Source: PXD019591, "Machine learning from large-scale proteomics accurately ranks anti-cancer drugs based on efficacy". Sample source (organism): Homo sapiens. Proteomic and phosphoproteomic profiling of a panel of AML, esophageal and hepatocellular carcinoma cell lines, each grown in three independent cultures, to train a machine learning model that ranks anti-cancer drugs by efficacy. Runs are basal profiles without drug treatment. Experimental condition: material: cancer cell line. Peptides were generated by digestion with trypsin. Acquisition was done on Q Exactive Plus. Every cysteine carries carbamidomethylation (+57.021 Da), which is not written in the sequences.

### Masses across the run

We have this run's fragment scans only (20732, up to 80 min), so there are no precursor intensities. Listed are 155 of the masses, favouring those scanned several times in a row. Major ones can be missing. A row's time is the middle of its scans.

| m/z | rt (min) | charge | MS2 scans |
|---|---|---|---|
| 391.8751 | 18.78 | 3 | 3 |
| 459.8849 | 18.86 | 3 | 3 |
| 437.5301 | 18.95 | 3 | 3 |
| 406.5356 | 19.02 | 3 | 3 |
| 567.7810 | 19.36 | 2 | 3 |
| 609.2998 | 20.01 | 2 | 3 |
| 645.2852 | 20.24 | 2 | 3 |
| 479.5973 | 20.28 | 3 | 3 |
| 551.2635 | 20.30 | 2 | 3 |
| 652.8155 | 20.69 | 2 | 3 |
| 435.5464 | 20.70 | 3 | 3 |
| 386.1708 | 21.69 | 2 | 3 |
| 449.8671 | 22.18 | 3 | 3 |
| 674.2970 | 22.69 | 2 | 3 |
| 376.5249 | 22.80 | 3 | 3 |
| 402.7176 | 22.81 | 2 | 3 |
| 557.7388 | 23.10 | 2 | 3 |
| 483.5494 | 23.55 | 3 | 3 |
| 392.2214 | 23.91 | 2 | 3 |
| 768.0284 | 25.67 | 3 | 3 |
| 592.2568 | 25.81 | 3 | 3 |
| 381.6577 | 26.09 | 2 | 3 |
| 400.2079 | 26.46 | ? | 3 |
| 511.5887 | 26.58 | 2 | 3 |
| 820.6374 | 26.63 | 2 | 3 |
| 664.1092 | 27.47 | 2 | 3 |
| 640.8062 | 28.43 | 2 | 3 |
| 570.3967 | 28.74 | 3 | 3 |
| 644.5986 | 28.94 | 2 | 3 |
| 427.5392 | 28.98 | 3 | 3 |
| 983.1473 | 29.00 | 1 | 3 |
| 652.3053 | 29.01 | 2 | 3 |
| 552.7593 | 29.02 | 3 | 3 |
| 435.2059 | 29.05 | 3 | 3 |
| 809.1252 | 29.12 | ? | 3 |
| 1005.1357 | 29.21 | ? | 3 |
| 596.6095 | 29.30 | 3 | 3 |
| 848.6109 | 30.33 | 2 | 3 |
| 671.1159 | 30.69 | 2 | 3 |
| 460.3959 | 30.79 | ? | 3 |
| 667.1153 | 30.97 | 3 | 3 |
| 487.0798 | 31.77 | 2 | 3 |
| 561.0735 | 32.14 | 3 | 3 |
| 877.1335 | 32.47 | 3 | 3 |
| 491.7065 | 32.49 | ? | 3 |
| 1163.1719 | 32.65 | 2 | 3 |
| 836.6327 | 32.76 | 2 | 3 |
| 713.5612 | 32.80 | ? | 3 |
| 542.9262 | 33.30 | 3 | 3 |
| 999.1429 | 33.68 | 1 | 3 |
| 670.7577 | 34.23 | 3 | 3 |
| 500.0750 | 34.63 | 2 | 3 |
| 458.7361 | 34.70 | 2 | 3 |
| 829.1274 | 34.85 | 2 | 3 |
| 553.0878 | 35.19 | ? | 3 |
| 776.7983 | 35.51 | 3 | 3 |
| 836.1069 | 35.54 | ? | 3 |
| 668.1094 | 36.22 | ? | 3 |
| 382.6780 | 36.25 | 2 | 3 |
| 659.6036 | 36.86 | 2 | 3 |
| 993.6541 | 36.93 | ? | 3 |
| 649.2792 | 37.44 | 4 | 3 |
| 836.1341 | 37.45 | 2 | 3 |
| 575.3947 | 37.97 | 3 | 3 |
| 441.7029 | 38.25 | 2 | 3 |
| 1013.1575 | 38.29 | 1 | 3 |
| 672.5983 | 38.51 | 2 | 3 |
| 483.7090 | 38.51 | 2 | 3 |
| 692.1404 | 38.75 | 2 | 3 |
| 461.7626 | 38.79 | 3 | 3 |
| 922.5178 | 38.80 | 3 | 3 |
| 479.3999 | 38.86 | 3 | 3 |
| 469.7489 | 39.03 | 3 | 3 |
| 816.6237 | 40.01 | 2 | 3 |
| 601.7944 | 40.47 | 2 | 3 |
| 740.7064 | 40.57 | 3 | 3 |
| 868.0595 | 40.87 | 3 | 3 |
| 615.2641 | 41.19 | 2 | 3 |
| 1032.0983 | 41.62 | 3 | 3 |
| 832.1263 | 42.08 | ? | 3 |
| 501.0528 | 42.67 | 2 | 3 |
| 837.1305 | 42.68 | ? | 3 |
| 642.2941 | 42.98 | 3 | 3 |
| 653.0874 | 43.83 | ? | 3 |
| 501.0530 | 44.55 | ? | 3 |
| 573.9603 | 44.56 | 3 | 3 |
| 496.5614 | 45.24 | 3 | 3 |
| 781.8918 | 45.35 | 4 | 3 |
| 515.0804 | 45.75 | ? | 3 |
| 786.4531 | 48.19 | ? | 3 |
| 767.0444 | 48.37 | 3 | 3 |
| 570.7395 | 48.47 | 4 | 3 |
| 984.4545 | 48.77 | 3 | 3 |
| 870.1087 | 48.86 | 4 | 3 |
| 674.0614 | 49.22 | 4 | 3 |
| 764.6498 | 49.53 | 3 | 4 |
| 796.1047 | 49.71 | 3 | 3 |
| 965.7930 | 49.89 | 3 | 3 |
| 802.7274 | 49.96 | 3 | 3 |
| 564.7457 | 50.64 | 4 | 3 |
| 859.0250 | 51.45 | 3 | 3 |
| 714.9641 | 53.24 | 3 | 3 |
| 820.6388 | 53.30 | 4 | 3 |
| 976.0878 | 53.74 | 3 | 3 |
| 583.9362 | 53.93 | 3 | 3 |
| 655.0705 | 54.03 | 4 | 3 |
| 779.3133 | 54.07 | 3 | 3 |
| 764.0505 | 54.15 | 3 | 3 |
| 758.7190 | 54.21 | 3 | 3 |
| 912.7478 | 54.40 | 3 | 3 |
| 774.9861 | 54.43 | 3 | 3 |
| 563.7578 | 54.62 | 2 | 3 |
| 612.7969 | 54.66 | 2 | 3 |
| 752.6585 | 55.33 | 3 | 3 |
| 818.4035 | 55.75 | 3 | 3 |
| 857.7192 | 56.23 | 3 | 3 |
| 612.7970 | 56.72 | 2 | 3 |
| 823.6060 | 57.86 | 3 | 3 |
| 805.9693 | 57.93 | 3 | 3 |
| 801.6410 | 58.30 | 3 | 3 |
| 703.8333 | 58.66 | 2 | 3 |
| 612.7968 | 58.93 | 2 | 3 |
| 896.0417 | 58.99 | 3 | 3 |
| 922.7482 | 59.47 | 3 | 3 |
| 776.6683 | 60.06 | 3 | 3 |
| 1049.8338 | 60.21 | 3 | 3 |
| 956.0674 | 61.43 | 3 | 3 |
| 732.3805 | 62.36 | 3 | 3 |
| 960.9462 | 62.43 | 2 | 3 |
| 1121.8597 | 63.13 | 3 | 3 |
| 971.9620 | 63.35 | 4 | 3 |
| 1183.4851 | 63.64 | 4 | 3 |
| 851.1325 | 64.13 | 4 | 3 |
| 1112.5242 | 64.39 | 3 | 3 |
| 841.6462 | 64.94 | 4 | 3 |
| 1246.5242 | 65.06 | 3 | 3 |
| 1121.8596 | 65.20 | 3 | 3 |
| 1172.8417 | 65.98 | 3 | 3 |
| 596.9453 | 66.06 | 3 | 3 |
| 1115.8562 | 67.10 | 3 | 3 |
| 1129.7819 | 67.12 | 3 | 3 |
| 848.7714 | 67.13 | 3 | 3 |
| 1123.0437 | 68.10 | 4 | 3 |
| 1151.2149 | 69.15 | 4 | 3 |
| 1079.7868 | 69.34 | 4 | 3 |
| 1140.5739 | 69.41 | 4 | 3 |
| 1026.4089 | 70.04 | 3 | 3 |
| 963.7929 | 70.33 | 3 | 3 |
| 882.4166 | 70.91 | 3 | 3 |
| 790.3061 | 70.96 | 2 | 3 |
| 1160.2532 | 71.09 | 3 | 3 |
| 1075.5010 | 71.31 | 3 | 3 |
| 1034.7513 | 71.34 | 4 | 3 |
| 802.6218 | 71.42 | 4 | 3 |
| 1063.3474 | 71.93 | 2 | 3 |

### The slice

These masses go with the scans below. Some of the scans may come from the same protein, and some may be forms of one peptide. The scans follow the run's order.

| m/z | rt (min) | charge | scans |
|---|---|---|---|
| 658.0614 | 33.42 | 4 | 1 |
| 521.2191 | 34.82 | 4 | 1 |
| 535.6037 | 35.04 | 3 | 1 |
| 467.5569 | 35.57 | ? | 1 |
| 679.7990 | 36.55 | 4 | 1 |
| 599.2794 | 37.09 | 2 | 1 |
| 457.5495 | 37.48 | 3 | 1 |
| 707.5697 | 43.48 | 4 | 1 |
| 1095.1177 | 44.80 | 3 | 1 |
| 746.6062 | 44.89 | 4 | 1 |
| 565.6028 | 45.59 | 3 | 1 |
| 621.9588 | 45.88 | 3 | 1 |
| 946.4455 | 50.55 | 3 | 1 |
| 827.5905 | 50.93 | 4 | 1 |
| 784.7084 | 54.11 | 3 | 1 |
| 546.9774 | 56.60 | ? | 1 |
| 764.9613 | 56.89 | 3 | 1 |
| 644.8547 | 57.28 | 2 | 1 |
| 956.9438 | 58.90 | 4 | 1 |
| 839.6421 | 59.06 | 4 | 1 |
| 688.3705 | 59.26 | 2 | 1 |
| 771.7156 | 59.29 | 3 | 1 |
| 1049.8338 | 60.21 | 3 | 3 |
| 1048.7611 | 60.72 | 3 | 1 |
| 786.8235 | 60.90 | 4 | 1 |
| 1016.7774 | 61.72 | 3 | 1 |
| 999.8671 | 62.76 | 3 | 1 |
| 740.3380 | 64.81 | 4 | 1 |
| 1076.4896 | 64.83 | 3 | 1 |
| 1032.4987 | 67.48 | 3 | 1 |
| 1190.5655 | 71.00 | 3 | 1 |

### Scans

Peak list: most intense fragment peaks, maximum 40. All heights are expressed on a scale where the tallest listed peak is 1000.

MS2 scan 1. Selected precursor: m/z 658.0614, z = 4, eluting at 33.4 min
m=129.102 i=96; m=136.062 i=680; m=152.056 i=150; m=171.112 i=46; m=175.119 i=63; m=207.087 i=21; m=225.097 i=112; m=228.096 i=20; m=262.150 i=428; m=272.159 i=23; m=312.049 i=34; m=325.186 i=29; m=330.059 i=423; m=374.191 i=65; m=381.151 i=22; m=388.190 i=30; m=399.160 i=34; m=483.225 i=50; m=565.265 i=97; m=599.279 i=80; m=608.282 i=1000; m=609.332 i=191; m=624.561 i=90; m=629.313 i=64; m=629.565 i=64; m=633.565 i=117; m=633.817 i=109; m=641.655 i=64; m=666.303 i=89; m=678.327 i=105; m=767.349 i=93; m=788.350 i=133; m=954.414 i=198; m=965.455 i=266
Ions assigned: 175.12 [y1], 565.27 [y5], 666.30 [y6], 767.35 [y7], 965.46 [y9], 483.23 [y9++], 225.10 [b2], 399.16 [b4], 207.09 [b2-H2O], 381.15 [b4-H2O], 678.33 [b7-H3PO4], 388.19 [b8-H3PO4++], 633.57 [p-H3PO4++++], 633.82 [p-H3PO4++++ isotope]
Ranked matches:
1) HSSSPLS[Phospho]PGGPTHLTKPTTTSSSER (likely, 75%)
2) HSSS[Phospho]PLSPGGPTHLTKPTTTSSSER (unlikely, 5%)

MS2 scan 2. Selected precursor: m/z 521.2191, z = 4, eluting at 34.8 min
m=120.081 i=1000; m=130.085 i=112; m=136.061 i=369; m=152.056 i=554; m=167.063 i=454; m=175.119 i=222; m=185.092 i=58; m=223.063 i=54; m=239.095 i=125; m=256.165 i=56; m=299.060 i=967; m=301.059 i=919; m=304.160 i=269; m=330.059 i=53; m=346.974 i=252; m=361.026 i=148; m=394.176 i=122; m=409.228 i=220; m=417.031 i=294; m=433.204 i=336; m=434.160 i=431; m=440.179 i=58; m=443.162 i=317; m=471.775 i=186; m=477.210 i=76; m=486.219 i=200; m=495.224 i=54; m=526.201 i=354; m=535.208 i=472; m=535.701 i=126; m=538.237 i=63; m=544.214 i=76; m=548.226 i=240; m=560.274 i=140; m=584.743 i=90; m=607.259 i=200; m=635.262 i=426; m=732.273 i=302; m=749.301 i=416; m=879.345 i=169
Ions assigned: 175.12 [y1], 304.16 [y2], 433.20 [y3], 548.23 [y4], 635.26 [y5], 749.30 [y6], 538.24 [b4], 544.21 [b9++], 732.27 [y6-NH3], 879.35 [y7-NH3], 440.18 [y7-NH3++], 607.26 [b5-H3PO4], 443.16 [b7-H2O++], 495.22 [b9-H3PO4++], 535.21 [b9-H2O++], 535.70 [b9-NH3++], 584.74 [b10-H2O++], 185.09 [internal PS], 120.08 [imm. F]
Ranked matches:
1) ERDHS[Phospho]PTPSVFNSDEER (likely, 75%)
2) ERDHSPT[Phospho]PSVFNSDEER (unlikely, 20%)

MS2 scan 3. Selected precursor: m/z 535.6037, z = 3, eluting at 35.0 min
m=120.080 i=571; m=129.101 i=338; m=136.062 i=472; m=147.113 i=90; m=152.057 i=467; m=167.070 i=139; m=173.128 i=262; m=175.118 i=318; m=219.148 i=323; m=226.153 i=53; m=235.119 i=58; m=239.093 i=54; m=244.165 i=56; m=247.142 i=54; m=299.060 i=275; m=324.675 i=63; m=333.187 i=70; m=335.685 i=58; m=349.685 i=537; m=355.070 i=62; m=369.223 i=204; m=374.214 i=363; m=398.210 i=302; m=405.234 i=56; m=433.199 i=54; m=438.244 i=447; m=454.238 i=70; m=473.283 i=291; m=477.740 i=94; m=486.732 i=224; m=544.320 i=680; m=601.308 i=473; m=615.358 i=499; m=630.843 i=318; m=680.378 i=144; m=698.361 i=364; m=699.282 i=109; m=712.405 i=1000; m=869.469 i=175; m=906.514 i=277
Ions assigned: 175.12 [y1], 374.21 [y3], 473.28 [y4], 544.32 [y5], 615.36 [y6], 712.41 [y7], 405.23 [y8++], 906.51 [y9], 247.14 [b2], 699.28 [b5], 630.84 [y12-H3PO4++], 680.38 [y13-H3PO4++], 601.31 [b5-H3PO4], 698.36 [b6-H3PO4], 349.69 [b6-H3PO4++], 398.21 [b7-H3PO4++], 219.15 [a2], 120.08 [imm. F]
Ranked matches:
1) FVDRT[Phospho]PPPAAVAQR (confident, 99%)

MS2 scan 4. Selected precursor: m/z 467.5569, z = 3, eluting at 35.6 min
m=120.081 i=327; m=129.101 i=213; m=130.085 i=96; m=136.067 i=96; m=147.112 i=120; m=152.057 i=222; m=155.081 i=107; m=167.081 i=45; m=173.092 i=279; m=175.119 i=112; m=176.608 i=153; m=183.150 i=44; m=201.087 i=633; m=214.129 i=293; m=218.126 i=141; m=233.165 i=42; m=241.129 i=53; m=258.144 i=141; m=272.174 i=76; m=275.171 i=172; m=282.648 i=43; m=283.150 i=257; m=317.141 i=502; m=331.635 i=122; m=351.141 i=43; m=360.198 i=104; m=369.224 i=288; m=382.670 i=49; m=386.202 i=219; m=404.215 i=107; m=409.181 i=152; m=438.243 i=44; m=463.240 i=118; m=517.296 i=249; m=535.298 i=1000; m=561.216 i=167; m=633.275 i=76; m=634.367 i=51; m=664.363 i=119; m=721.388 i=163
Ions assigned: 147.11 [y1], 275.17 [y2], 404.22 [y3], 517.30 [y4], 664.36 [y5], 721.39 [y6], 214.13 [b2], 129.10 [y1-H2O], 130.09 [y1-NH3], 258.14 [y2-NH3], 386.20 [y3-H2O], 283.15 [b3-H3PO4], 561.22 [b5-H2O], 241.13 [b5-H3PO4++], 331.64 [b6-H2O++], 120.08 [imm. F]
Ranked matches:
1) RGS[Phospho]PTTGFIEQK (confident, 98%)

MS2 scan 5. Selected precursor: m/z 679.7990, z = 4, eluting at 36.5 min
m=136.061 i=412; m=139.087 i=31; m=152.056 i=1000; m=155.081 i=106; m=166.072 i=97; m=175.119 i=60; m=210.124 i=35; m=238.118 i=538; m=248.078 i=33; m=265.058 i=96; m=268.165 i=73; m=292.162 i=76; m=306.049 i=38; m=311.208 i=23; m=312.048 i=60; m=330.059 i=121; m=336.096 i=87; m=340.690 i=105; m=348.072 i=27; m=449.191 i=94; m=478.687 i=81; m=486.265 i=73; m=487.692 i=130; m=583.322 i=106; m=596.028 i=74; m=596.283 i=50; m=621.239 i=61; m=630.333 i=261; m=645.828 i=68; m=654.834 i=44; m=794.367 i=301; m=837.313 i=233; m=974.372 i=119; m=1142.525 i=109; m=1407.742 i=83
Ions assigned: 175.12 [y1], 449.19 [y3], 621.24 [y5], 837.31 [y7], 974.37 [y8], 487.69 [y8++], 1142.53 [y22++], 794.37 [y23+++], 596.03 [y23++++], 265.06 [b2], 336.10 [b3], 478.69 [y8-H2O++], 238.12 [b3-H3PO4], 268.17 [internal PGL], 596.28 [y23++++ isotope]
Ranked matches:
1) S[Phospho]PAPGLASGDRPPSVSSVHSEGDCNR (probable, 90%)

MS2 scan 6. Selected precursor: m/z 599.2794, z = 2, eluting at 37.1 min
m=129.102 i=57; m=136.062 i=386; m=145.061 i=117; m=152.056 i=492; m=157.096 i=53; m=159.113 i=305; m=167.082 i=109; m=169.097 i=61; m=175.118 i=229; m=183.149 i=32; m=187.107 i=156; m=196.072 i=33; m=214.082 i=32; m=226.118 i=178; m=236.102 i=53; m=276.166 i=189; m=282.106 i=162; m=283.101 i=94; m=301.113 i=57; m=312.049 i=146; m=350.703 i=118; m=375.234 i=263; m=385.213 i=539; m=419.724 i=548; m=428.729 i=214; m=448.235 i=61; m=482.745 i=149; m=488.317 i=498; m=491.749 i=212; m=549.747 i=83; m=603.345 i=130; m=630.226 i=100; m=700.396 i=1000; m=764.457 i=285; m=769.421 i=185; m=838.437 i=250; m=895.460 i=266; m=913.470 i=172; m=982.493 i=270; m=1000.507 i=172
Ions assigned: 175.12 [y1], 276.17 [y2], 375.23 [y3], 488.32 [y4], 603.35 [y5], 700.40 [y6], 350.70 [y6++], 549.75 [y10++], 187.11 [b2], 769.42 [y7-H3PO4], 385.21 [y7-H3PO4++], 428.73 [y8-H3PO4++], 913.47 [y9-H3PO4], 1000.51 [y10-H3PO4], 169.10 [b2-H2O], 226.12 [b3-H2O], 159.11 [a2], 145.06 [internal SG]
Ranked matches:
1) VSGSS[Phospho]PDLVTR (confident, 99%)

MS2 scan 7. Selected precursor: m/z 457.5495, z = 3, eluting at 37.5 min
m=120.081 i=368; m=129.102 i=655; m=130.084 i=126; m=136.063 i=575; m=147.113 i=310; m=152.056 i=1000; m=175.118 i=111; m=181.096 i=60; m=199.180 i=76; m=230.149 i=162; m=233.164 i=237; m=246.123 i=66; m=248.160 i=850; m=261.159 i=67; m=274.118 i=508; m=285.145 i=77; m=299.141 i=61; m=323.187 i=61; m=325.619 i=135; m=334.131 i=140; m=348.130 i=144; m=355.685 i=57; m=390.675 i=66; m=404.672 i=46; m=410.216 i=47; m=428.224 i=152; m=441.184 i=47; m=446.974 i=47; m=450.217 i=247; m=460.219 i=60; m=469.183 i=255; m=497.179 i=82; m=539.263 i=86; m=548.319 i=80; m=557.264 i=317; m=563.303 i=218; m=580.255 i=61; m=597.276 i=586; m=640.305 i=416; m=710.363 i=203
Ions assigned: 147.11 [y1], 248.16 [y2], 450.22 [y4], 563.30 [y5], 348.13 [b5++], 404.67 [b6++], 129.10 [y1-H2O], 130.08 [y1-NH3], 230.15 [y2-H2O], 460.22 [b4-H3PO4], 597.28 [b5-H3PO4], 299.14 [b5-H3PO4++], 710.36 [b6-H3PO4], 355.69 [b6-H3PO4++], 120.08 [imm. F]
Ranked matches:
1) KS[Phospho]FDHLISDTK (probable, 95%)

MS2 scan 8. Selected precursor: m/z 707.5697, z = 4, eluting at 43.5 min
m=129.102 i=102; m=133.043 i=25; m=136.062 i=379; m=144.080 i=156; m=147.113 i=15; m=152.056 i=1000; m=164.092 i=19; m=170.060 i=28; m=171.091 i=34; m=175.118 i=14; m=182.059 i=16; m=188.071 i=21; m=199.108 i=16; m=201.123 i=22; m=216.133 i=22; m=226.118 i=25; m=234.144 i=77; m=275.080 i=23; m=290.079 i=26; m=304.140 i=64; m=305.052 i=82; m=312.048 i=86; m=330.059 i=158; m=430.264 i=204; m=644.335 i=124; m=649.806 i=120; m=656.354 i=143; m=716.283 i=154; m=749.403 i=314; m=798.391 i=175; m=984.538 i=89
Ions assigned: 147.11 [y1], 234.14 [y2], 430.26 [y4], 656.35 [y6], 649.81 [y11++], 798.39 [y14++], 716.28 [b6], 129.10 [y1-H2O], 216.13 [y2-H2O], 644.34 [y12-H3PO4++], 749.40 [y14-H3PO4++], 226.12 [b2-NH3], 133.04 [imm. C(cam)]
Ranked matches:
1) NKQDDDLNCEPLSPHNIT[Phospho]PEPVSK (possible, 45%)
2) NKQDDDLNCEPLS[Phospho]PHNITPEPVSK (possible, 45%)

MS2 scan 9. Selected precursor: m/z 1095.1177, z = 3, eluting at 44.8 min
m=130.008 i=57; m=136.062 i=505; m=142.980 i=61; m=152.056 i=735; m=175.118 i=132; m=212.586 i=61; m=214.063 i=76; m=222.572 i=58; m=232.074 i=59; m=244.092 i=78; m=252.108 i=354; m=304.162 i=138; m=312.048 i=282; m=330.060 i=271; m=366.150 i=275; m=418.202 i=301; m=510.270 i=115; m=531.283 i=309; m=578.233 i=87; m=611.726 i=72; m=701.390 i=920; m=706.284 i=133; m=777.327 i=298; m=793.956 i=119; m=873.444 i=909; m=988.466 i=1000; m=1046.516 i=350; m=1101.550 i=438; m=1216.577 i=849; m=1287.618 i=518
Ions assigned: 175.12 [y1], 304.16 [y2], 418.20 [y3], 531.28 [y4], 701.39 [y6], 873.44 [y8], 988.47 [y9], 1101.55 [y10], 1216.58 [y11], 1287.62 [y12], 252.11 [b2], 366.15 [b3], 578.23 [b5], 706.28 [b6], 777.33 [b7], 232.07 [internal AC], 244.09 [internal DQ]
Ranked matches:
1) NHNPDQADTDNNGEGDACAADIDGDGILNER (confident, 99%)

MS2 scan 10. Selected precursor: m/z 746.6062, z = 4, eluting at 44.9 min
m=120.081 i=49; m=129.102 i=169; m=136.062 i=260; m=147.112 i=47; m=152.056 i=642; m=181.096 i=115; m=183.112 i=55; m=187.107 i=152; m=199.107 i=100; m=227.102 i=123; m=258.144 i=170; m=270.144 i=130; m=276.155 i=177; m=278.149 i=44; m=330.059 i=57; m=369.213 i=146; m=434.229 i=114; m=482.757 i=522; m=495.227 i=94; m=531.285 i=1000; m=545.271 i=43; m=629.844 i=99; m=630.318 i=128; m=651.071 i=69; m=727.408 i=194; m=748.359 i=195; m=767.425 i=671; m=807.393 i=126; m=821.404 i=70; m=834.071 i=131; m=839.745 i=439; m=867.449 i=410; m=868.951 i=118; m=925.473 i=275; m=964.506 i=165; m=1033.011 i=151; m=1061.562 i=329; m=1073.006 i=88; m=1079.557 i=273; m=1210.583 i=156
Ions assigned: 147.11 [y1], 276.16 [y2], 767.43 [y13++], 925.47 [y16++], 1033.01 [y18++], 1210.58 [y21++], 807.39 [y21+++], 839.75 [y22+++], 187.11 [b2], 129.10 [y1-H2O], 258.14 [y2-H2O], 369.21 [b4-H3PO4], 821.40 [b8-H3PO4]
Ranked matches:
1) VSVT[Phospho]PPEESQNSDTPPRPDRLPLDEK (probable, 85%)

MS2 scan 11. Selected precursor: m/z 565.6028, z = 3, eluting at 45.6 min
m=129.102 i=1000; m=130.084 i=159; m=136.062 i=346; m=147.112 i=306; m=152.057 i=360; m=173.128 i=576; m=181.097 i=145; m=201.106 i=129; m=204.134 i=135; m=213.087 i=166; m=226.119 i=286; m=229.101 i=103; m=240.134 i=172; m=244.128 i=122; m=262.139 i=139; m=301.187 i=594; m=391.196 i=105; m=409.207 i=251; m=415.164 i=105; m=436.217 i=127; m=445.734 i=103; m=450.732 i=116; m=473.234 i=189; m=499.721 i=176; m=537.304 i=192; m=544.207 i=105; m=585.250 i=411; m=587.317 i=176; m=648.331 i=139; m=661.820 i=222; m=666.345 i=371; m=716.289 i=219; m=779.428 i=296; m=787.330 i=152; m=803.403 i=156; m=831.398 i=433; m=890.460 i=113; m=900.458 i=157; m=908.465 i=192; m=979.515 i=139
Ions assigned: 147.11 [y1], 262.14 [y2], 409.21 [y3], 537.30 [y4], 666.35 [y5], 779.43 [y6], 908.47 [y7], 979.52 [y8], 661.82 [y11++], 585.25 [b5], 716.29 [b6], 787.33 [b7], 129.10 [y1-H2O], 130.08 [y1-NH3], 244.13 [y2-H2O], 391.20 [y3-H2O], 648.33 [y5-H2O], 890.46 [y7-H2O], 445.73 [y7-H2O++], 415.16 [internal PDMA], 544.21 [internal PDMAE]
Ranked matches:
1) [Acetyl]-SDKPDMAEIEKFDK (confident, 99%)

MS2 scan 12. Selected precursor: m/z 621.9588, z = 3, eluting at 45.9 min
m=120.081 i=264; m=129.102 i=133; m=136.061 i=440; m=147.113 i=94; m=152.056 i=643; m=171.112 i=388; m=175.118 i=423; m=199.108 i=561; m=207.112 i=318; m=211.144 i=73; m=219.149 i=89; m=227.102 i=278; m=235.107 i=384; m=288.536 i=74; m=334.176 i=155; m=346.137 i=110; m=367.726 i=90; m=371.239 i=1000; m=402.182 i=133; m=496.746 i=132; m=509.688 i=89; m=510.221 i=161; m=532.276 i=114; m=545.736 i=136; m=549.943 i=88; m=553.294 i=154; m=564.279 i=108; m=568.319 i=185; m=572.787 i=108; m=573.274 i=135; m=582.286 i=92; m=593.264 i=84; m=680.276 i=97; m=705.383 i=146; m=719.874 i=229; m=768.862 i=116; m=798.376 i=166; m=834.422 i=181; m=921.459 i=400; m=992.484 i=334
Ions assigned: 175.12 [y1], 371.24 [y3], 402.18 [y6++], 510.22 [y8++], 545.74 [y9++], 768.86 [y13++], 199.11 [b2], 568.32 [y5-H3PO4], 705.38 [y6-H3PO4], 834.42 [y7-H3PO4], 921.46 [y8-H3PO4], 992.48 [y9-H3PO4], 496.75 [y9-H3PO4++], 553.29 [y10-H3PO4++], 593.26 [y10-H2O++], 719.87 [y13-H3PO4++], 171.11 [a2], 207.11 [internal SF-CO], 227.10 [internal PE], 235.11 [internal SF], 334.18 [internal SFV], 120.08 [imm. F]
Ranked matches:
1) TPESFVLASEHNT[Phospho]PVR (confident, 99%)

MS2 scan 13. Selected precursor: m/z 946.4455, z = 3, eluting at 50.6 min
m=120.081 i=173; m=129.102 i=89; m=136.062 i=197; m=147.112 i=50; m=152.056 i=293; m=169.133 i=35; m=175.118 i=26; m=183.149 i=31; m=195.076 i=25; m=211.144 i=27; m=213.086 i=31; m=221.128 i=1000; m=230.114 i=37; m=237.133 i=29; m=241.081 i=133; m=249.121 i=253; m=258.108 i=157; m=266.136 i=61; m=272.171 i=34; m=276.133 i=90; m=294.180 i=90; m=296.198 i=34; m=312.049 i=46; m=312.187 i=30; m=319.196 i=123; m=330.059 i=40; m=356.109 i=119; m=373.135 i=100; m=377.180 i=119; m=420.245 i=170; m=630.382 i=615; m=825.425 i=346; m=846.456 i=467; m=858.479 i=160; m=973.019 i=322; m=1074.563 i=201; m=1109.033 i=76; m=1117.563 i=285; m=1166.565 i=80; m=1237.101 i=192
Ions assigned: 147.11 [y1], 319.20 [y3], 420.25 [y4], 630.38 [y6], 846.46 [y8], 1074.56 [y10], 1109.03 [y20++], 1166.57 [y21++], 249.12 [b2], 377.18 [b3], 129.10 [y1-H2O], 825.43 [y15-H3PO4++], 973.02 [y18-H3PO4++], 1117.56 [y21-H3PO4++], 221.13 [a2], 183.15 [internal PL-CO], 211.14 [internal PL], 230.11 [internal QE-CO], 237.13 [internal VH], 258.11 [internal QE], 276.13 [internal FQ], 296.20 [internal PVV], 373.14 [internal QED], 120.08 [imm. F]
Ranked matches:
1) TFQEDSSPVVHQS[Phospho]LQEVSEPLTATK (confident, 98%)

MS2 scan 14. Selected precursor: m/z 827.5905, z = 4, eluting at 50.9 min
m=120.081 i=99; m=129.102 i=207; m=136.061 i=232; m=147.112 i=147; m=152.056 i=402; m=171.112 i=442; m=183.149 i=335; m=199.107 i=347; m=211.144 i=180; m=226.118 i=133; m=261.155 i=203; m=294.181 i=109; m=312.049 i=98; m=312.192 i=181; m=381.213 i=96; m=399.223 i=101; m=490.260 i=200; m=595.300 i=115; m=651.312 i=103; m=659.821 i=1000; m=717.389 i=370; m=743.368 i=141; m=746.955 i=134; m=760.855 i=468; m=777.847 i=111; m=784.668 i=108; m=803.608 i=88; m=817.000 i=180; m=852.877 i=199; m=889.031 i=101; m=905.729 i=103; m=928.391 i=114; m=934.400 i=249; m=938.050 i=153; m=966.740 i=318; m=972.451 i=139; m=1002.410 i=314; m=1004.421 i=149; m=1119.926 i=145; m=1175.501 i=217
Ions assigned: 147.11 [y1], 261.16 [y2], 490.26 [y4], 717.39 [y7], 595.30 [y11++], 659.82 [y12++], 760.86 [y14++], 199.11 [b2], 312.19 [b3], 399.22 [b4], 129.10 [y1-H2O], 651.31 [y12-NH3++], 852.88 [y16-H3PO4++], 1119.93 [y20-H3PO4++], 294.18 [b3-H2O], 381.21 [b4-H2O], 743.37 [b7-H2O], 171.11 [a2], 183.15 [internal PL-CO], 211.14 [internal PL], 120.08 [imm. F]
Ranked matches:
1) TPLSFTNPLHS[Phospho]DDS[Phospho]DSDERNSDGAVTQNK (possible, 60%)
2) TPLSFT[Phospho]NPLHSDDS[Phospho]DSDERNSDGAVTQNK (unlikely, 10%)
3) TPLSFTNPLHS[Phospho]DDSDS[Phospho]DERNSDGAVTQNK (unlikely, 10%)

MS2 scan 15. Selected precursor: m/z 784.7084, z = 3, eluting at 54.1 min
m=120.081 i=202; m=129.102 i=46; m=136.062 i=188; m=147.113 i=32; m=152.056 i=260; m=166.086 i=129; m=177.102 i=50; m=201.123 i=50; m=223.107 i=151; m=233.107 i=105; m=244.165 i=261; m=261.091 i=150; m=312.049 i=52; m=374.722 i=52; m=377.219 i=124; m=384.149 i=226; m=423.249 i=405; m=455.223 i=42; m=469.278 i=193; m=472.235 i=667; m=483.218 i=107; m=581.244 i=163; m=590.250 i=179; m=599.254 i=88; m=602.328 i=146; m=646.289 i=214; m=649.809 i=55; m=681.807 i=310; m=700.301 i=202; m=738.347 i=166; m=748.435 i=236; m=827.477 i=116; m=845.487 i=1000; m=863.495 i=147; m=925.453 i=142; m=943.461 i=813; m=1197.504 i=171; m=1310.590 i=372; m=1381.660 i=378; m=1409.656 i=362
Ions assigned: 147.11 [y1], 244.17 [y2], 469.28 [y4], 943.46 [y8], 472.24 [y8++], 261.09 [b2], 1197.50 [b10], 599.25 [b10++], 1310.59 [b11], 1409.66 [b12], 129.10 [y1-H2O], 748.44 [y7-H3PO4], 374.72 [y7-H3PO4++], 845.49 [y8-H3PO4], 925.45 [y8-H2O], 423.25 [y8-H3PO4++], 590.25 [b10-H2O++], 1381.66 [a12], 201.12 [internal SL], 700.30 [internal PPLS[Phospho]PQ]
Ranked matches:
1) MESMNRPYTSLVPPLS[Phospho]PQPK (probable, 90%)

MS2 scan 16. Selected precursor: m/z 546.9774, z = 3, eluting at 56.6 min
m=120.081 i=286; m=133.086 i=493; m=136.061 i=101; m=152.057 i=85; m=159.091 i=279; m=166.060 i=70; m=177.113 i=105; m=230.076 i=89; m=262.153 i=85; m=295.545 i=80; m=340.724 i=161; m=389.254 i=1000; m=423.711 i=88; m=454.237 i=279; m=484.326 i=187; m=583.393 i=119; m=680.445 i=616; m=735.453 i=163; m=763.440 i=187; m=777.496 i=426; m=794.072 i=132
Ions assigned: none made
Ranked matches: unknown

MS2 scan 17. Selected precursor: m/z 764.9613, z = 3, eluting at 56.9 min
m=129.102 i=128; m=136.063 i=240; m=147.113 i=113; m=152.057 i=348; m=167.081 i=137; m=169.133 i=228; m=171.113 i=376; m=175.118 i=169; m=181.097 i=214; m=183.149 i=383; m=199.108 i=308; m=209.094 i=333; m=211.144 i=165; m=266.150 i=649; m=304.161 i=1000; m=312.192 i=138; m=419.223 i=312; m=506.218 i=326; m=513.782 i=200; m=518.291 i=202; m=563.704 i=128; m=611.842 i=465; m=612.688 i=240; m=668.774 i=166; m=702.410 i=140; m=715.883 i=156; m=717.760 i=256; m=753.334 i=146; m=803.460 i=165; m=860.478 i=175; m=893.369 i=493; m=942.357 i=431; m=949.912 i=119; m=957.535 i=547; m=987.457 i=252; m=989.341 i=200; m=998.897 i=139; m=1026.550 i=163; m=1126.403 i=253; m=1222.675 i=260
Ions assigned: 175.12 [y1], 304.16 [y2], 506.22 [y4], 199.11 [b2], 312.19 [b3], 612.69 [y10-H3PO4++], 717.76 [y12-H3PO4++], 942.36 [y16-H3PO4++], 998.90 [y17-H3PO4++], 181.10 [b2-H2O], 171.11 [a2]
Ranked matches:
1) TPLSFTNPLHS[Phospho]DDS[Phospho]DSDER (probable, 85%)

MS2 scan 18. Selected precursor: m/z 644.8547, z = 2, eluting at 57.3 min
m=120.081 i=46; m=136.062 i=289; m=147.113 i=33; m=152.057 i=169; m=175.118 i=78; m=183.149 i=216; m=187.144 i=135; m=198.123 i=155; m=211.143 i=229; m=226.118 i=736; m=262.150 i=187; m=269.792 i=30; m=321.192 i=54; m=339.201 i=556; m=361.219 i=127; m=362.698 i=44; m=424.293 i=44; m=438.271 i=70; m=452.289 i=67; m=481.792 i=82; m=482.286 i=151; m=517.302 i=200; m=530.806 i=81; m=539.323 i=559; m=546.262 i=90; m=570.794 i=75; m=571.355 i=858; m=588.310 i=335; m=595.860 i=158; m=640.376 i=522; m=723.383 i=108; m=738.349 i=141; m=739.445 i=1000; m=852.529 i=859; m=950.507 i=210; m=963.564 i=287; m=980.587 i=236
Ions assigned: 175.12 [y1], 262.15 [y2], 361.22 [y3], 571.36 [y5], 738.35 [y6], 950.51 [y8], 588.31 [y10++], 211.14 [b2], 339.20 [b3], 452.29 [b4], 640.38 [y6-H3PO4], 739.45 [y7-H3PO4], 852.53 [y8-H3PO4], 980.59 [y9-H3PO4], 539.32 [y10-H3PO4++], 321.19 [b3-H2O], 183.15 [a2], 424.29 [a4], 595.86 [p-H3PO4++], 198.12 [internal PQ-CO], 226.12 [internal PQ], 438.27 [internal PQLV]
Ranked matches:
1) LPQLVS[Phospho]PIVSR (confident, 99%)

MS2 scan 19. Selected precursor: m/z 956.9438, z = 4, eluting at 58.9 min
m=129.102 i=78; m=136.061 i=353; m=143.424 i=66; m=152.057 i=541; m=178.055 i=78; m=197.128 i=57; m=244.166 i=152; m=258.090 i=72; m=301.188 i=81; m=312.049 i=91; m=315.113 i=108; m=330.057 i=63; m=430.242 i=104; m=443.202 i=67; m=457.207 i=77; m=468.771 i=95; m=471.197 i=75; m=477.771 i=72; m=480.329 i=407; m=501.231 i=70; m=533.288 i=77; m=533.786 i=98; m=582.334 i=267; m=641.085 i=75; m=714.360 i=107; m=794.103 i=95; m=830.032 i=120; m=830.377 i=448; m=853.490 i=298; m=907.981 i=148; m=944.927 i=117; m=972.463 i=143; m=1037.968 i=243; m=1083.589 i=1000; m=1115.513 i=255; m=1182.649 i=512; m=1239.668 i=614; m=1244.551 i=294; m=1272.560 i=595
Ions assigned: 244.17 [y2], 430.24 [y3], 480.33 [b4], 853.49 [b7], 477.77 [b8++], 1083.59 [b9], 1182.65 [b10], 1239.67 [b11], 129.10 [y1-H2O], 714.36 [y7-H3PO4], 972.46 [y10-H3PO4], 944.93 [y19-H3PO4++], 1037.97 [y21-H3PO4++], 1244.55 [y25-H3PO4++], 468.77 [b8-H2O++], 533.29 [b9-H2O++], 533.79 [b9-NH3++], 258.09 [internal PC], 315.11 [internal GPC], 471.20 [internal PCGVG]
Ranked matches:
1) RPLLPFETEVGPCGVGEASLDKADSEGSNS[Phospho]GGTWPK (possible, 50%)
2) RPLLPFETEVGPCGVGEASLDKADSEGSNSGGT[Phospho]WPK (unlikely, 20%)
3) RPLLPFETEVGPCGVGEASLDKADSEGS[Phospho]NSGGTWPK (unlikely, 15%)

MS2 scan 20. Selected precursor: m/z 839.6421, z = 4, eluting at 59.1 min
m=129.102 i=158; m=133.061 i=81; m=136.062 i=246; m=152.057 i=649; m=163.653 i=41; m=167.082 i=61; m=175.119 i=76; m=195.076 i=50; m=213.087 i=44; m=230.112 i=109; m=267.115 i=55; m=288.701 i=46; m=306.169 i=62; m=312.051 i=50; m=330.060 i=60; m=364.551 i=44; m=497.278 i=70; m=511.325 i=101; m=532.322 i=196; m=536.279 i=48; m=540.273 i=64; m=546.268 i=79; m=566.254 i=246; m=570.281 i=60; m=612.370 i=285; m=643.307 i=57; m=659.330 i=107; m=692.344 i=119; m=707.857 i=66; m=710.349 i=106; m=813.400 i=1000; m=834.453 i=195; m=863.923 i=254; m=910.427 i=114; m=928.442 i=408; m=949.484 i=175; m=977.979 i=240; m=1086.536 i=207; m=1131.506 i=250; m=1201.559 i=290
Ions assigned: 175.12 [y1], 532.32 [y4], 834.45 [y7], 949.48 [y8], 1086.54 [y9], 1201.56 [y10], 813.40 [y14++], 863.92 [y15++], 928.44 [y16++], 977.98 [y17++], 710.35 [b6], 511.33 [b5-H3PO4], 612.37 [b6-H3PO4], 692.34 [b6-H2O], 213.09 [internal PD], 230.11 [internal TQ]
Ranked matches:
1) KTVS[Phospho]LTPS[Phospho]PTTQVETPDLVDHDNTSPLFR (unlikely, 30%)
2) KT[Phospho]VSLTPS[Phospho]PTTQVETPDLVDHDNTSPLFR (unlikely, 20%)
3) KTVSLT[Phospho]PS[Phospho]PTTQVETPDLVDHDNTSPLFR (unlikely, 20%)

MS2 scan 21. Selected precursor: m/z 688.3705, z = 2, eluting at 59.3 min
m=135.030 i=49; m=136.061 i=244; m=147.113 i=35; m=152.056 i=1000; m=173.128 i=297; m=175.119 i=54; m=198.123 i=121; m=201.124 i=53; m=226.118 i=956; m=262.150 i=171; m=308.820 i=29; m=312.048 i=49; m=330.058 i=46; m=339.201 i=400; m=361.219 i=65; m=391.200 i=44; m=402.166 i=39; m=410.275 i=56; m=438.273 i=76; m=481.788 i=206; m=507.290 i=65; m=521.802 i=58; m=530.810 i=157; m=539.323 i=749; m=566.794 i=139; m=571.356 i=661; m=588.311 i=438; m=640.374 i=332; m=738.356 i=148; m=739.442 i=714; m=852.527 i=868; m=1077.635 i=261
Relative to scan 18, this peptide measures about 87.03 Da heavier. Shared peaks include that scan's y1, y2, y3, y5, y6 and y10++. Moved by the same mass: that scan's b4 to 539.32 (b5 here).
Ions assigned: 175.12 [y1], 262.15 [y2], 361.22 [y3], 571.36 [y5], 738.36 [y6], 588.31 [y10++], 201.12 [b2], 539.32 [b5], 640.37 [y6-H3PO4], 739.44 [y7-H3PO4], 852.53 [y8-H3PO4], 1077.64 [y10-H3PO4], 173.13 [a2], 198.12 [internal PQ-CO], 226.12 [internal PQ], 339.20 [internal LPQ], 438.27 [internal PQLV]
Ranked matches:
1) SLPQLVS[Phospho]PIVSR (confident, 99%)

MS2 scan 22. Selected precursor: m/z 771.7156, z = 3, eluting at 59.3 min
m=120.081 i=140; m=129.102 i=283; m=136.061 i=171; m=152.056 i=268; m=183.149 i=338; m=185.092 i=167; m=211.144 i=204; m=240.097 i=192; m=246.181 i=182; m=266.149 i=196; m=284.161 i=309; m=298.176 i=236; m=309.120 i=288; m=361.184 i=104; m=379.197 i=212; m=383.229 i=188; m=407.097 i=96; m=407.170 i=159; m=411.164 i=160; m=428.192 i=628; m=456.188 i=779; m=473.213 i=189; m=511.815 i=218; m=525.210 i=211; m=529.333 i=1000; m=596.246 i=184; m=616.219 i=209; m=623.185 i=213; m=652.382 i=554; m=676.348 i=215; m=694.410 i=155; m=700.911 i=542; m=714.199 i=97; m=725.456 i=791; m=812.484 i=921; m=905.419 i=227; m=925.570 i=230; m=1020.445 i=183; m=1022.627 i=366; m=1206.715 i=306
Ions assigned: 246.18 [y2], 529.33 [y5], 725.46 [y7], 812.48 [y8], 925.57 [y9], 1022.63 [y10], 511.82 [y10++], 1206.72 [y12], 652.38 [y13++], 700.91 [y14++], 240.10 [b2], 407.10 [b3], 714.20 [b5], 129.10 [y1-H2O], 309.12 [b3-H3PO4], 456.19 [b4-H3PO4], 616.22 [b5-H3PO4], 183.15 [internal PL-CO], 185.09 [internal PS], 211.14 [internal PL], 266.15 [internal SPV-H2O], 284.16 [internal SPV], 298.18 [internal SPL], 379.20 [internal PPPS], 383.23 [internal VPSV], 120.08 [imm. F]
Ranked matches:
1) [Gln->pyro-Glu]-QQS[Phospho]FCAKPPPSPLSPVPSVVK (confident, 99%)

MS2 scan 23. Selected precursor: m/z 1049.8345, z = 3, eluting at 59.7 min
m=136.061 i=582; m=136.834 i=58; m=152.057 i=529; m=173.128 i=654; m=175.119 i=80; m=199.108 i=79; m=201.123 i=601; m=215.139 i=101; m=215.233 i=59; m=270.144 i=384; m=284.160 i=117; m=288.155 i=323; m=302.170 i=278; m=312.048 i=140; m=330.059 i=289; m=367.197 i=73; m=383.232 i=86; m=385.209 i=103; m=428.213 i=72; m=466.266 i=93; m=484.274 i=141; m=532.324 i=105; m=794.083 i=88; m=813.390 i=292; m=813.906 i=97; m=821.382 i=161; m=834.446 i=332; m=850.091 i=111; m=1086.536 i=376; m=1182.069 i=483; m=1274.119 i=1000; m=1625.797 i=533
Ions assigned: 175.12 [y1], 532.32 [y4], 834.45 [y7], 1086.54 [y9], 1625.80 [y14], 201.12 [b2], 288.16 [b3], 270.14 [b3-H2O], 383.23 [b4-H2O], 484.27 [b5-H2O], 173.13 [a2], 199.11 [internal TP], 215.14 [internal LT], 284.16 [internal SLT-H2O], 302.17 [internal SLT], 428.21 [internal PTTQ]
Ranked matches:
1) TVSLTPS[Phospho]PTTQVETPDLVDHDNTSPLFR (unlikely, 35%)
2) TVSLTPSPTTQVET[Phospho]PDLVDHDNTSPLFR (unlikely, 20%)
3) TVSLT[Phospho]PSPTTQVETPDLVDHDNTSPLFR (unlikely, 20%)
4) TVSLTPSPT[Phospho]TQVETPDLVDHDNTSPLFR (unlikely, 5%)

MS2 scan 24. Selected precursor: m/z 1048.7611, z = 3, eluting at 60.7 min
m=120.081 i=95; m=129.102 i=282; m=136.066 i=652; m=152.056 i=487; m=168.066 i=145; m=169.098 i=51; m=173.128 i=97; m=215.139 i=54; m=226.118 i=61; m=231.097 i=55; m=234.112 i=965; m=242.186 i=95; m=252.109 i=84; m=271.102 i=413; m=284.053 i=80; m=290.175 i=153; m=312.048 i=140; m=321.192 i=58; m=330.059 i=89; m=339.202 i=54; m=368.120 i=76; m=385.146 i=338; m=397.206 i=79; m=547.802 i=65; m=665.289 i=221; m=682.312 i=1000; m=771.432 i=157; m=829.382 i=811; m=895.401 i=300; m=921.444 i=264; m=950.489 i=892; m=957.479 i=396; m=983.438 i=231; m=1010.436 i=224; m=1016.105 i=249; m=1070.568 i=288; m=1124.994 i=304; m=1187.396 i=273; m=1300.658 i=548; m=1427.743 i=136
Ions assigned: 271.10 [y2], 385.15 [y3], 682.31 [y6], 829.38 [y7], 957.48 [y8], 1070.57 [y9], 1300.66 [y11], 921.44 [y16++], 368.12 [y3-NH3], 665.29 [y6-NH3], 1016.11 [p-H3PO4+++], 215.14 [internal IT], 231.10 [internal TE], 242.19 [internal LK], 252.11 [internal NH], 120.08 [imm. F]
Ranked matches:
1) DTYS[Phospho]DRSGSSS[Phospho]PDSEITELKFPSINHD (unlikely, 15%)
2) DT[Phospho]YSDRSGSSS[Phospho]PDSEITELKFPSINHD (unlikely, 10%)
3) DTY[Phospho]SDRSGSSS[Phospho]PDSEITELKFPSINHD (unlikely, 5%)
4) DTYSDRS[Phospho]GSSS[Phospho]PDSEITELKFPSINHD (unlikely, 5%)

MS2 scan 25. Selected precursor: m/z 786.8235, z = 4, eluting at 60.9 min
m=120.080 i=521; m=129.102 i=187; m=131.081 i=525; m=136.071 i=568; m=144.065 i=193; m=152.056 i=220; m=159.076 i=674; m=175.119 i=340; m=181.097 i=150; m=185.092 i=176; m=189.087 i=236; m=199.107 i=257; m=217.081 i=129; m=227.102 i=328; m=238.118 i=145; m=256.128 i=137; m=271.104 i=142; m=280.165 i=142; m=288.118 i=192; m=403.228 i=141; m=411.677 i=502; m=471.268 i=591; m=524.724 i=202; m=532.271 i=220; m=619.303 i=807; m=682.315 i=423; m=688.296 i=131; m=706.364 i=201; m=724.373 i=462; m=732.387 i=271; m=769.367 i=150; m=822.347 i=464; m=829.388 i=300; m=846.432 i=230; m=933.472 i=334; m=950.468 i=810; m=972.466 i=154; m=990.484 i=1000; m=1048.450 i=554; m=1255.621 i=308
Ions assigned: 271.10 [y2], 682.32 [y6], 829.39 [y7], 217.08 [b2], 189.09 [a2], 120.08 [imm. F]
Ranked matches:
1) DTYS[Phospho]DRSGSSS[Phospho]PDSEITELKFPSINHD (unlikely, 10%)
2) DTYSDRSGSS[Phospho]S[Phospho]PDSEITELKFPSINHD (unlikely, 5%)
3) DTYSDRSGS[Phospho]SS[Phospho]PDSEITELKFPSINHD (unlikely, 5%)
4) DTYSDRS[Phospho]GSSS[Phospho]PDSEITELKFPSINHD (unlikely, 5%)

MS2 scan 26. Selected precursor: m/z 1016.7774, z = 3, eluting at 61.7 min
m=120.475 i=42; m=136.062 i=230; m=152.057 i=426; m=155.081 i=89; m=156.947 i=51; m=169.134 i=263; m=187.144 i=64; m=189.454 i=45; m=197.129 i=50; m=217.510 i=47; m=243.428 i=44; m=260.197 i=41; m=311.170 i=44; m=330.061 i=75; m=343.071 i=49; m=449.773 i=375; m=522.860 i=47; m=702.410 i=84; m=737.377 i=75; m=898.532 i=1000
Ions assigned: 260.20 [y2], 702.41 [y7], 898.53 [y9], 449.77 [y9++], 197.13 [b2-H2O], 737.38 [b7-H3PO4], 187.14 [a2], 155.08 [internal GP], 311.17 [internal PVN]
Ranked matches:
1) TLENS[Phospho]PISS[Phospho]CDTSDTEGPVPVNSAAVLK (unlikely, 10%)
2) TLENS[Phospho]PISSCDTS[Phospho]DTEGPVPVNSAAVLK (unlikely, 10%)
3) TLENS[Phospho]PIS[Phospho]SCDTSDTEGPVPVNSAAVLK (unlikely, 10%)
4) TLENS[Phospho]PISSCDTSDT[Phospho]EGPVPVNSAAVLK (unlikely, 5%)

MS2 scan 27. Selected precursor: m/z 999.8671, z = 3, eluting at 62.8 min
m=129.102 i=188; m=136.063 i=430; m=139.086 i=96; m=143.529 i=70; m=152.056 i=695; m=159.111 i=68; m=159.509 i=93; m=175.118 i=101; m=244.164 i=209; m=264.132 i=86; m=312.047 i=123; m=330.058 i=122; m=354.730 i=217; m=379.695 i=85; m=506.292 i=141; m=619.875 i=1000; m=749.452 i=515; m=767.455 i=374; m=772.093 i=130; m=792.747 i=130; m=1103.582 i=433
Ions assigned: 244.16 [y2], 749.45 [y7], 619.88 [y12++], 767.46 [y15++], 1103.58 [b10], 129.10 [y1-H2O], 506.29 [internal PPPTL]
Ranked matches:
1) KQPAFPASYIPPS[Phospho]PPTPPVPVPPPTLPK (possible, 55%)

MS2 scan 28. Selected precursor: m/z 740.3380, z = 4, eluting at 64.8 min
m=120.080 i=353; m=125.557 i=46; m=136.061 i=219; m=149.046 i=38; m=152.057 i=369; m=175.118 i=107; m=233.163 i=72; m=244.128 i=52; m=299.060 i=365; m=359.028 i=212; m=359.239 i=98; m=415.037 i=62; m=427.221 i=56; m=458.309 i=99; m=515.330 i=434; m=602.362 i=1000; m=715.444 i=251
Ions assigned: 175.12 [y1], 359.24 [y3], 458.31 [y4], 515.33 [y5], 602.36 [y6], 715.44 [y7], 244.13 [b2], 120.08 [imm. F]
Ranked matches:
1) DKDDQEWES[Phospho]PS[Phospho]PPKPTVFISGVIAR (possible, 55%)
2) DKDDQEWES[Phospho]PSPPKPT[Phospho]VFISGVIAR (unlikely, 20%)
3) DKDDQEWESPS[Phospho]PPKPT[Phospho]VFISGVIAR (unlikely, 15%)

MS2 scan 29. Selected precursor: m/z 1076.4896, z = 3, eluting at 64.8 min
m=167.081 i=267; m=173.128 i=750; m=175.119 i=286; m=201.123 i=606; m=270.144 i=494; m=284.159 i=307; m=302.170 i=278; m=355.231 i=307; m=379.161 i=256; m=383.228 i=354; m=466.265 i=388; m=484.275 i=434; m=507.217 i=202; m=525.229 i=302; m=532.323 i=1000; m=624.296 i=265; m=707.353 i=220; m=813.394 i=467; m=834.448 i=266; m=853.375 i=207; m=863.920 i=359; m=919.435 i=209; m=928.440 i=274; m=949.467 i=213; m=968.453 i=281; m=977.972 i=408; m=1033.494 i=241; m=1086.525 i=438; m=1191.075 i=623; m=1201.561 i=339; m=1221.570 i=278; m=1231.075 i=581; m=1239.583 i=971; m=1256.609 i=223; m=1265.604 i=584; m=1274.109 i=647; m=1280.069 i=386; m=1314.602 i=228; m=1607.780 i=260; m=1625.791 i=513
Ions assigned: 175.12 [y1], 532.32 [y4], 834.45 [y7], 949.47 [y8], 1086.53 [y9], 1201.56 [y10], 707.35 [y12++], 1625.79 [y14], 813.39 [y14++], 863.92 [y15++], 928.44 [y16++], 977.97 [y17++], 201.12 [b2], 1607.78 [y14-H2O], 919.44 [y16-H2O++], 1033.49 [y18-NH3++], 1314.60 [y23-H2O++], 270.14 [b3-H3PO4], 383.23 [b4-H3PO4], 484.28 [b5-H3PO4], 173.13 [a2]
Ranked matches:
1) TVS[Phospho]LTPS[Phospho]PTTQVETPDLVDHDNTSPLFR (unlikely, 35%)
2) TVSLTPS[Phospho]PT[Phospho]TQVETPDLVDHDNTSPLFR (unlikely, 20%)
3) TVSLT[Phospho]PS[Phospho]PTTQVETPDLVDHDNTSPLFR (unlikely, 15%)
4) TVSLTPS[Phospho]PTT[Phospho]QVETPDLVDHDNTSPLFR (unlikely, 10%)

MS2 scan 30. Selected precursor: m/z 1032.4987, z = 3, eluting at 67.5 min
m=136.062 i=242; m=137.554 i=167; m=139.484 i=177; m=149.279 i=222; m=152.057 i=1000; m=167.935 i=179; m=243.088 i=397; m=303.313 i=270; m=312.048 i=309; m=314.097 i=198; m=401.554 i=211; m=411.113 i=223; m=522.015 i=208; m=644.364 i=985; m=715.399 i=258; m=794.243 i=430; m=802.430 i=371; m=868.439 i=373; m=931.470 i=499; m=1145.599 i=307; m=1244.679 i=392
Ions assigned: 644.36 [y6], 715.40 [y7], 802.43 [y8], 931.47 [y9], 1145.60 [y11], 1244.68 [y12], 314.10 [b3-H2O]
Ranked matches:
1) DSELKT[Phospho]PPS[Phospho]VGPPSVTVVTLESAPSALEK (unlikely, 15%)
2) DS[Phospho]ELKT[Phospho]PPSVGPPSVTVVTLESAPSALEK (unlikely, 15%)
3) DSELKT[Phospho]PPSVGPPS[Phospho]VTVVTLESAPSALEK (unlikely, 10%)

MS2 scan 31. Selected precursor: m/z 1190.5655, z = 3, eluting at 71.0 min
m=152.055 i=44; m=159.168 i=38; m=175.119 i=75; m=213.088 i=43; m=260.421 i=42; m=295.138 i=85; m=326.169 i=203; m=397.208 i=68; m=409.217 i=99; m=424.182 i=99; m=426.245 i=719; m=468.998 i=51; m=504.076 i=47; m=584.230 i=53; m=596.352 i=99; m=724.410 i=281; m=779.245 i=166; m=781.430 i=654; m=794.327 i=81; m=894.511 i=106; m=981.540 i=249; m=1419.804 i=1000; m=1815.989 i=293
Ions assigned: 175.12 [y1], 426.25 [y4], 596.35 [y6], 724.41 [y8], 781.43 [y9], 894.51 [y10], 981.54 [y11], 1419.80 [y15], 1815.99 [y19], 409.22 [y4-NH3], 213.09 [internal PD], 326.17 [internal PDL], 397.21 [internal PDLA], 779.25 [internal PCS[Phospho]PQE]
Ranked matches:
1) GESVASTASSVPCS[Phospho]PQEPDLAPLDLSLGGAGIPGPR (unlikely, 30%)
2) GESVAS[Phospho]TASSVPCSPQEPDLAPLDLSLGGAGIPGPR (unlikely, 15%)
3) GES[Phospho]VASTASSVPCSPQEPDLAPLDLSLGGAGIPGPR (unlikely, 15%)
4) GESVASTASS[Phospho]VPCSPQEPDLAPLDLSLGGAGIPGPR (unlikely, 10%)

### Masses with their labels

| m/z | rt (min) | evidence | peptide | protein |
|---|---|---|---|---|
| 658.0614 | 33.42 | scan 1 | HSSSPLS[Phospho]PGGPTHLTKPTTTSSSER (site uncertain) | NCOR2 |
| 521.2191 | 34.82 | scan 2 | ERDHS[Phospho]PTPSVFNSDEER (site uncertain) | FIP1L1 |
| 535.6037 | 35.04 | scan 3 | FVDRT[Phospho]PPPAAVAQR | TJAP1 |
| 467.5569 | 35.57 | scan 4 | RGS[Phospho]PTTGFIEQK | FAM83H |
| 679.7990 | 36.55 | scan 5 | S[Phospho]PAPGLASGDRPPSVSSVHSEGDCNR | NCOR2 |
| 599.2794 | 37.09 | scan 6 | VSGSS[Phospho]PDLVTR | PTPN14 |
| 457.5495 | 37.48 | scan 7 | KS[Phospho]FDHLISDTK | NF1 |
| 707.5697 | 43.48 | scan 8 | NKQDDDLNCEPLSPHNIT[Phospho]PEPVSK (site uncertain) | ATF7IP |
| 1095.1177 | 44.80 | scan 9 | NHNPDQADTDNNGEGDACAADIDGDGILNER | THBS1 |
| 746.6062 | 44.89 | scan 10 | VSVT[Phospho]PPEESQNSDTPPRPDRLPLDEK | PTPN12 |
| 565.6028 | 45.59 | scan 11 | [Acetyl]-SDKPDMAEIEKFDK | TMSB4X |
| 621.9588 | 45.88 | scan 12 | TPESFVLASEHNT[Phospho]PVR | PTPN12 |
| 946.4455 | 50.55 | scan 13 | TFQEDSSPVVHQS[Phospho]LQEVSEPLTATK | PTPN14 |
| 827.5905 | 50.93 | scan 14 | TPLSFTNPLHS[Phospho]DDS[Phospho]DSDERNSDGAVTQNK (site uncertain) | PTPN12 |
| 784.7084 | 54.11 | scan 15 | MESMNRPYTSLVPPLS[Phospho]PQPK | RAPH1 |
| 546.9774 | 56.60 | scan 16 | not assigned | - |
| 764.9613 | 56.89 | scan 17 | TPLSFTNPLHS[Phospho]DDS[Phospho]DSDER | PTPN12 |
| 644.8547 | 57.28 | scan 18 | LPQLVS[Phospho]PIVSR | MPDZ |
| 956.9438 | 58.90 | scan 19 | RPLLPFETEVGPCGVGEASLDKADSEGSNS[Phospho]GGTWPK (site uncertain) | DLG5 |
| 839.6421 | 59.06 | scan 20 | KTVS[Phospho]LTPS[Phospho]PTTQVETPDLVDHDNTSPLFR (only a guess) | PTPN12, if the peptide is right |
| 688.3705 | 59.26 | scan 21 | SLPQLVS[Phospho]PIVSR | MPDZ |
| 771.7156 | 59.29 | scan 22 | [Gln->pyro-Glu]-QQS[Phospho]FCAKPPPSPLSPVPSVVK | RAPH1 |
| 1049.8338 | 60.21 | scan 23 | TVSLTPS[Phospho]PTTQVETPDLVDHDNTSPLFR (site uncertain) | PTPN12 |
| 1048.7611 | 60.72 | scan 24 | DTYS[Phospho]DRSGSSS[Phospho]PDSEITELKFPSINHD (only a guess) | CTPS1, if the peptide is right |
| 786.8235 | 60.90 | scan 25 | DTYS[Phospho]DRSGSSS[Phospho]PDSEITELKFPSINHD (only a guess) | CTPS1, if the peptide is right |
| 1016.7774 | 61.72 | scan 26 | TLENS[Phospho]PISS[Phospho]CDTSDTEGPVPVNSAAVLK (only a guess) | AFAP1, if the peptide is right |
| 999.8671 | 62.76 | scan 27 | KQPAFPASYIPPS[Phospho]PPTPPVPVPPPTLPK (uncertain) | RAPH1, if the peptide is right |
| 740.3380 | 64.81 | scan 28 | DKDDQEWES[Phospho]PS[Phospho]PPKPTVFISGVIAR (site uncertain) | DAP |
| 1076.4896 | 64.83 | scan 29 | TVS[Phospho]LTPS[Phospho]PTTQVETPDLVDHDNTSPLFR (only a guess) | PTPN12, if the peptide is right |
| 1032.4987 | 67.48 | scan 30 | DSELKT[Phospho]PPS[Phospho]VGPPSVTVVTLESAPSALEK (only a guess) | SPEN, if the peptide is right |
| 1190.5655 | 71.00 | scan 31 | GESVASTASSVPCS[Phospho]PQEPDLAPLDLSLGGAGIPGPR (only a guess) | CCDC9B, if the peptide is right |

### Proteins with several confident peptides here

- Scans 1 and 5: 2 peptides of Nuclear receptor corepressor 2 (NCOR2, Q9Y618). These scans cover residues 1772-1796 and 2413-2438 of its 2514 residues.
- Scans 6 and 13: 2 peptides of Tyrosine-protein phosphatase non-receptor type 14 (PTPN14, Q15678). These scans cover residues 590-600 and 608-632 of its 1187 residues.
- Scans 10, 12, 14, 17 and 23: 5 peptides of Tyrosine-protein phosphatase non-receptor type 12 (PTPN12, Q05209). These scans cover residues 506-531, 565-621 and 681-696 of its 780 residues. Scans 20 and 29 may belong here too.
- Scans 15 and 22: 2 peptides of Ras-associated and pleckstrin homology domains-containing protein 1 (RAPH1, Q70E73). These scans cover residues 595-614 and 843-863 of its 1250 residues. Scan 27 may belong here too.
- Scans 18 and 21: 2 peptides of Multiple PDZ domain protein (MPDZ, O75970). These scans cover residues 224-235 of its 2070 residues.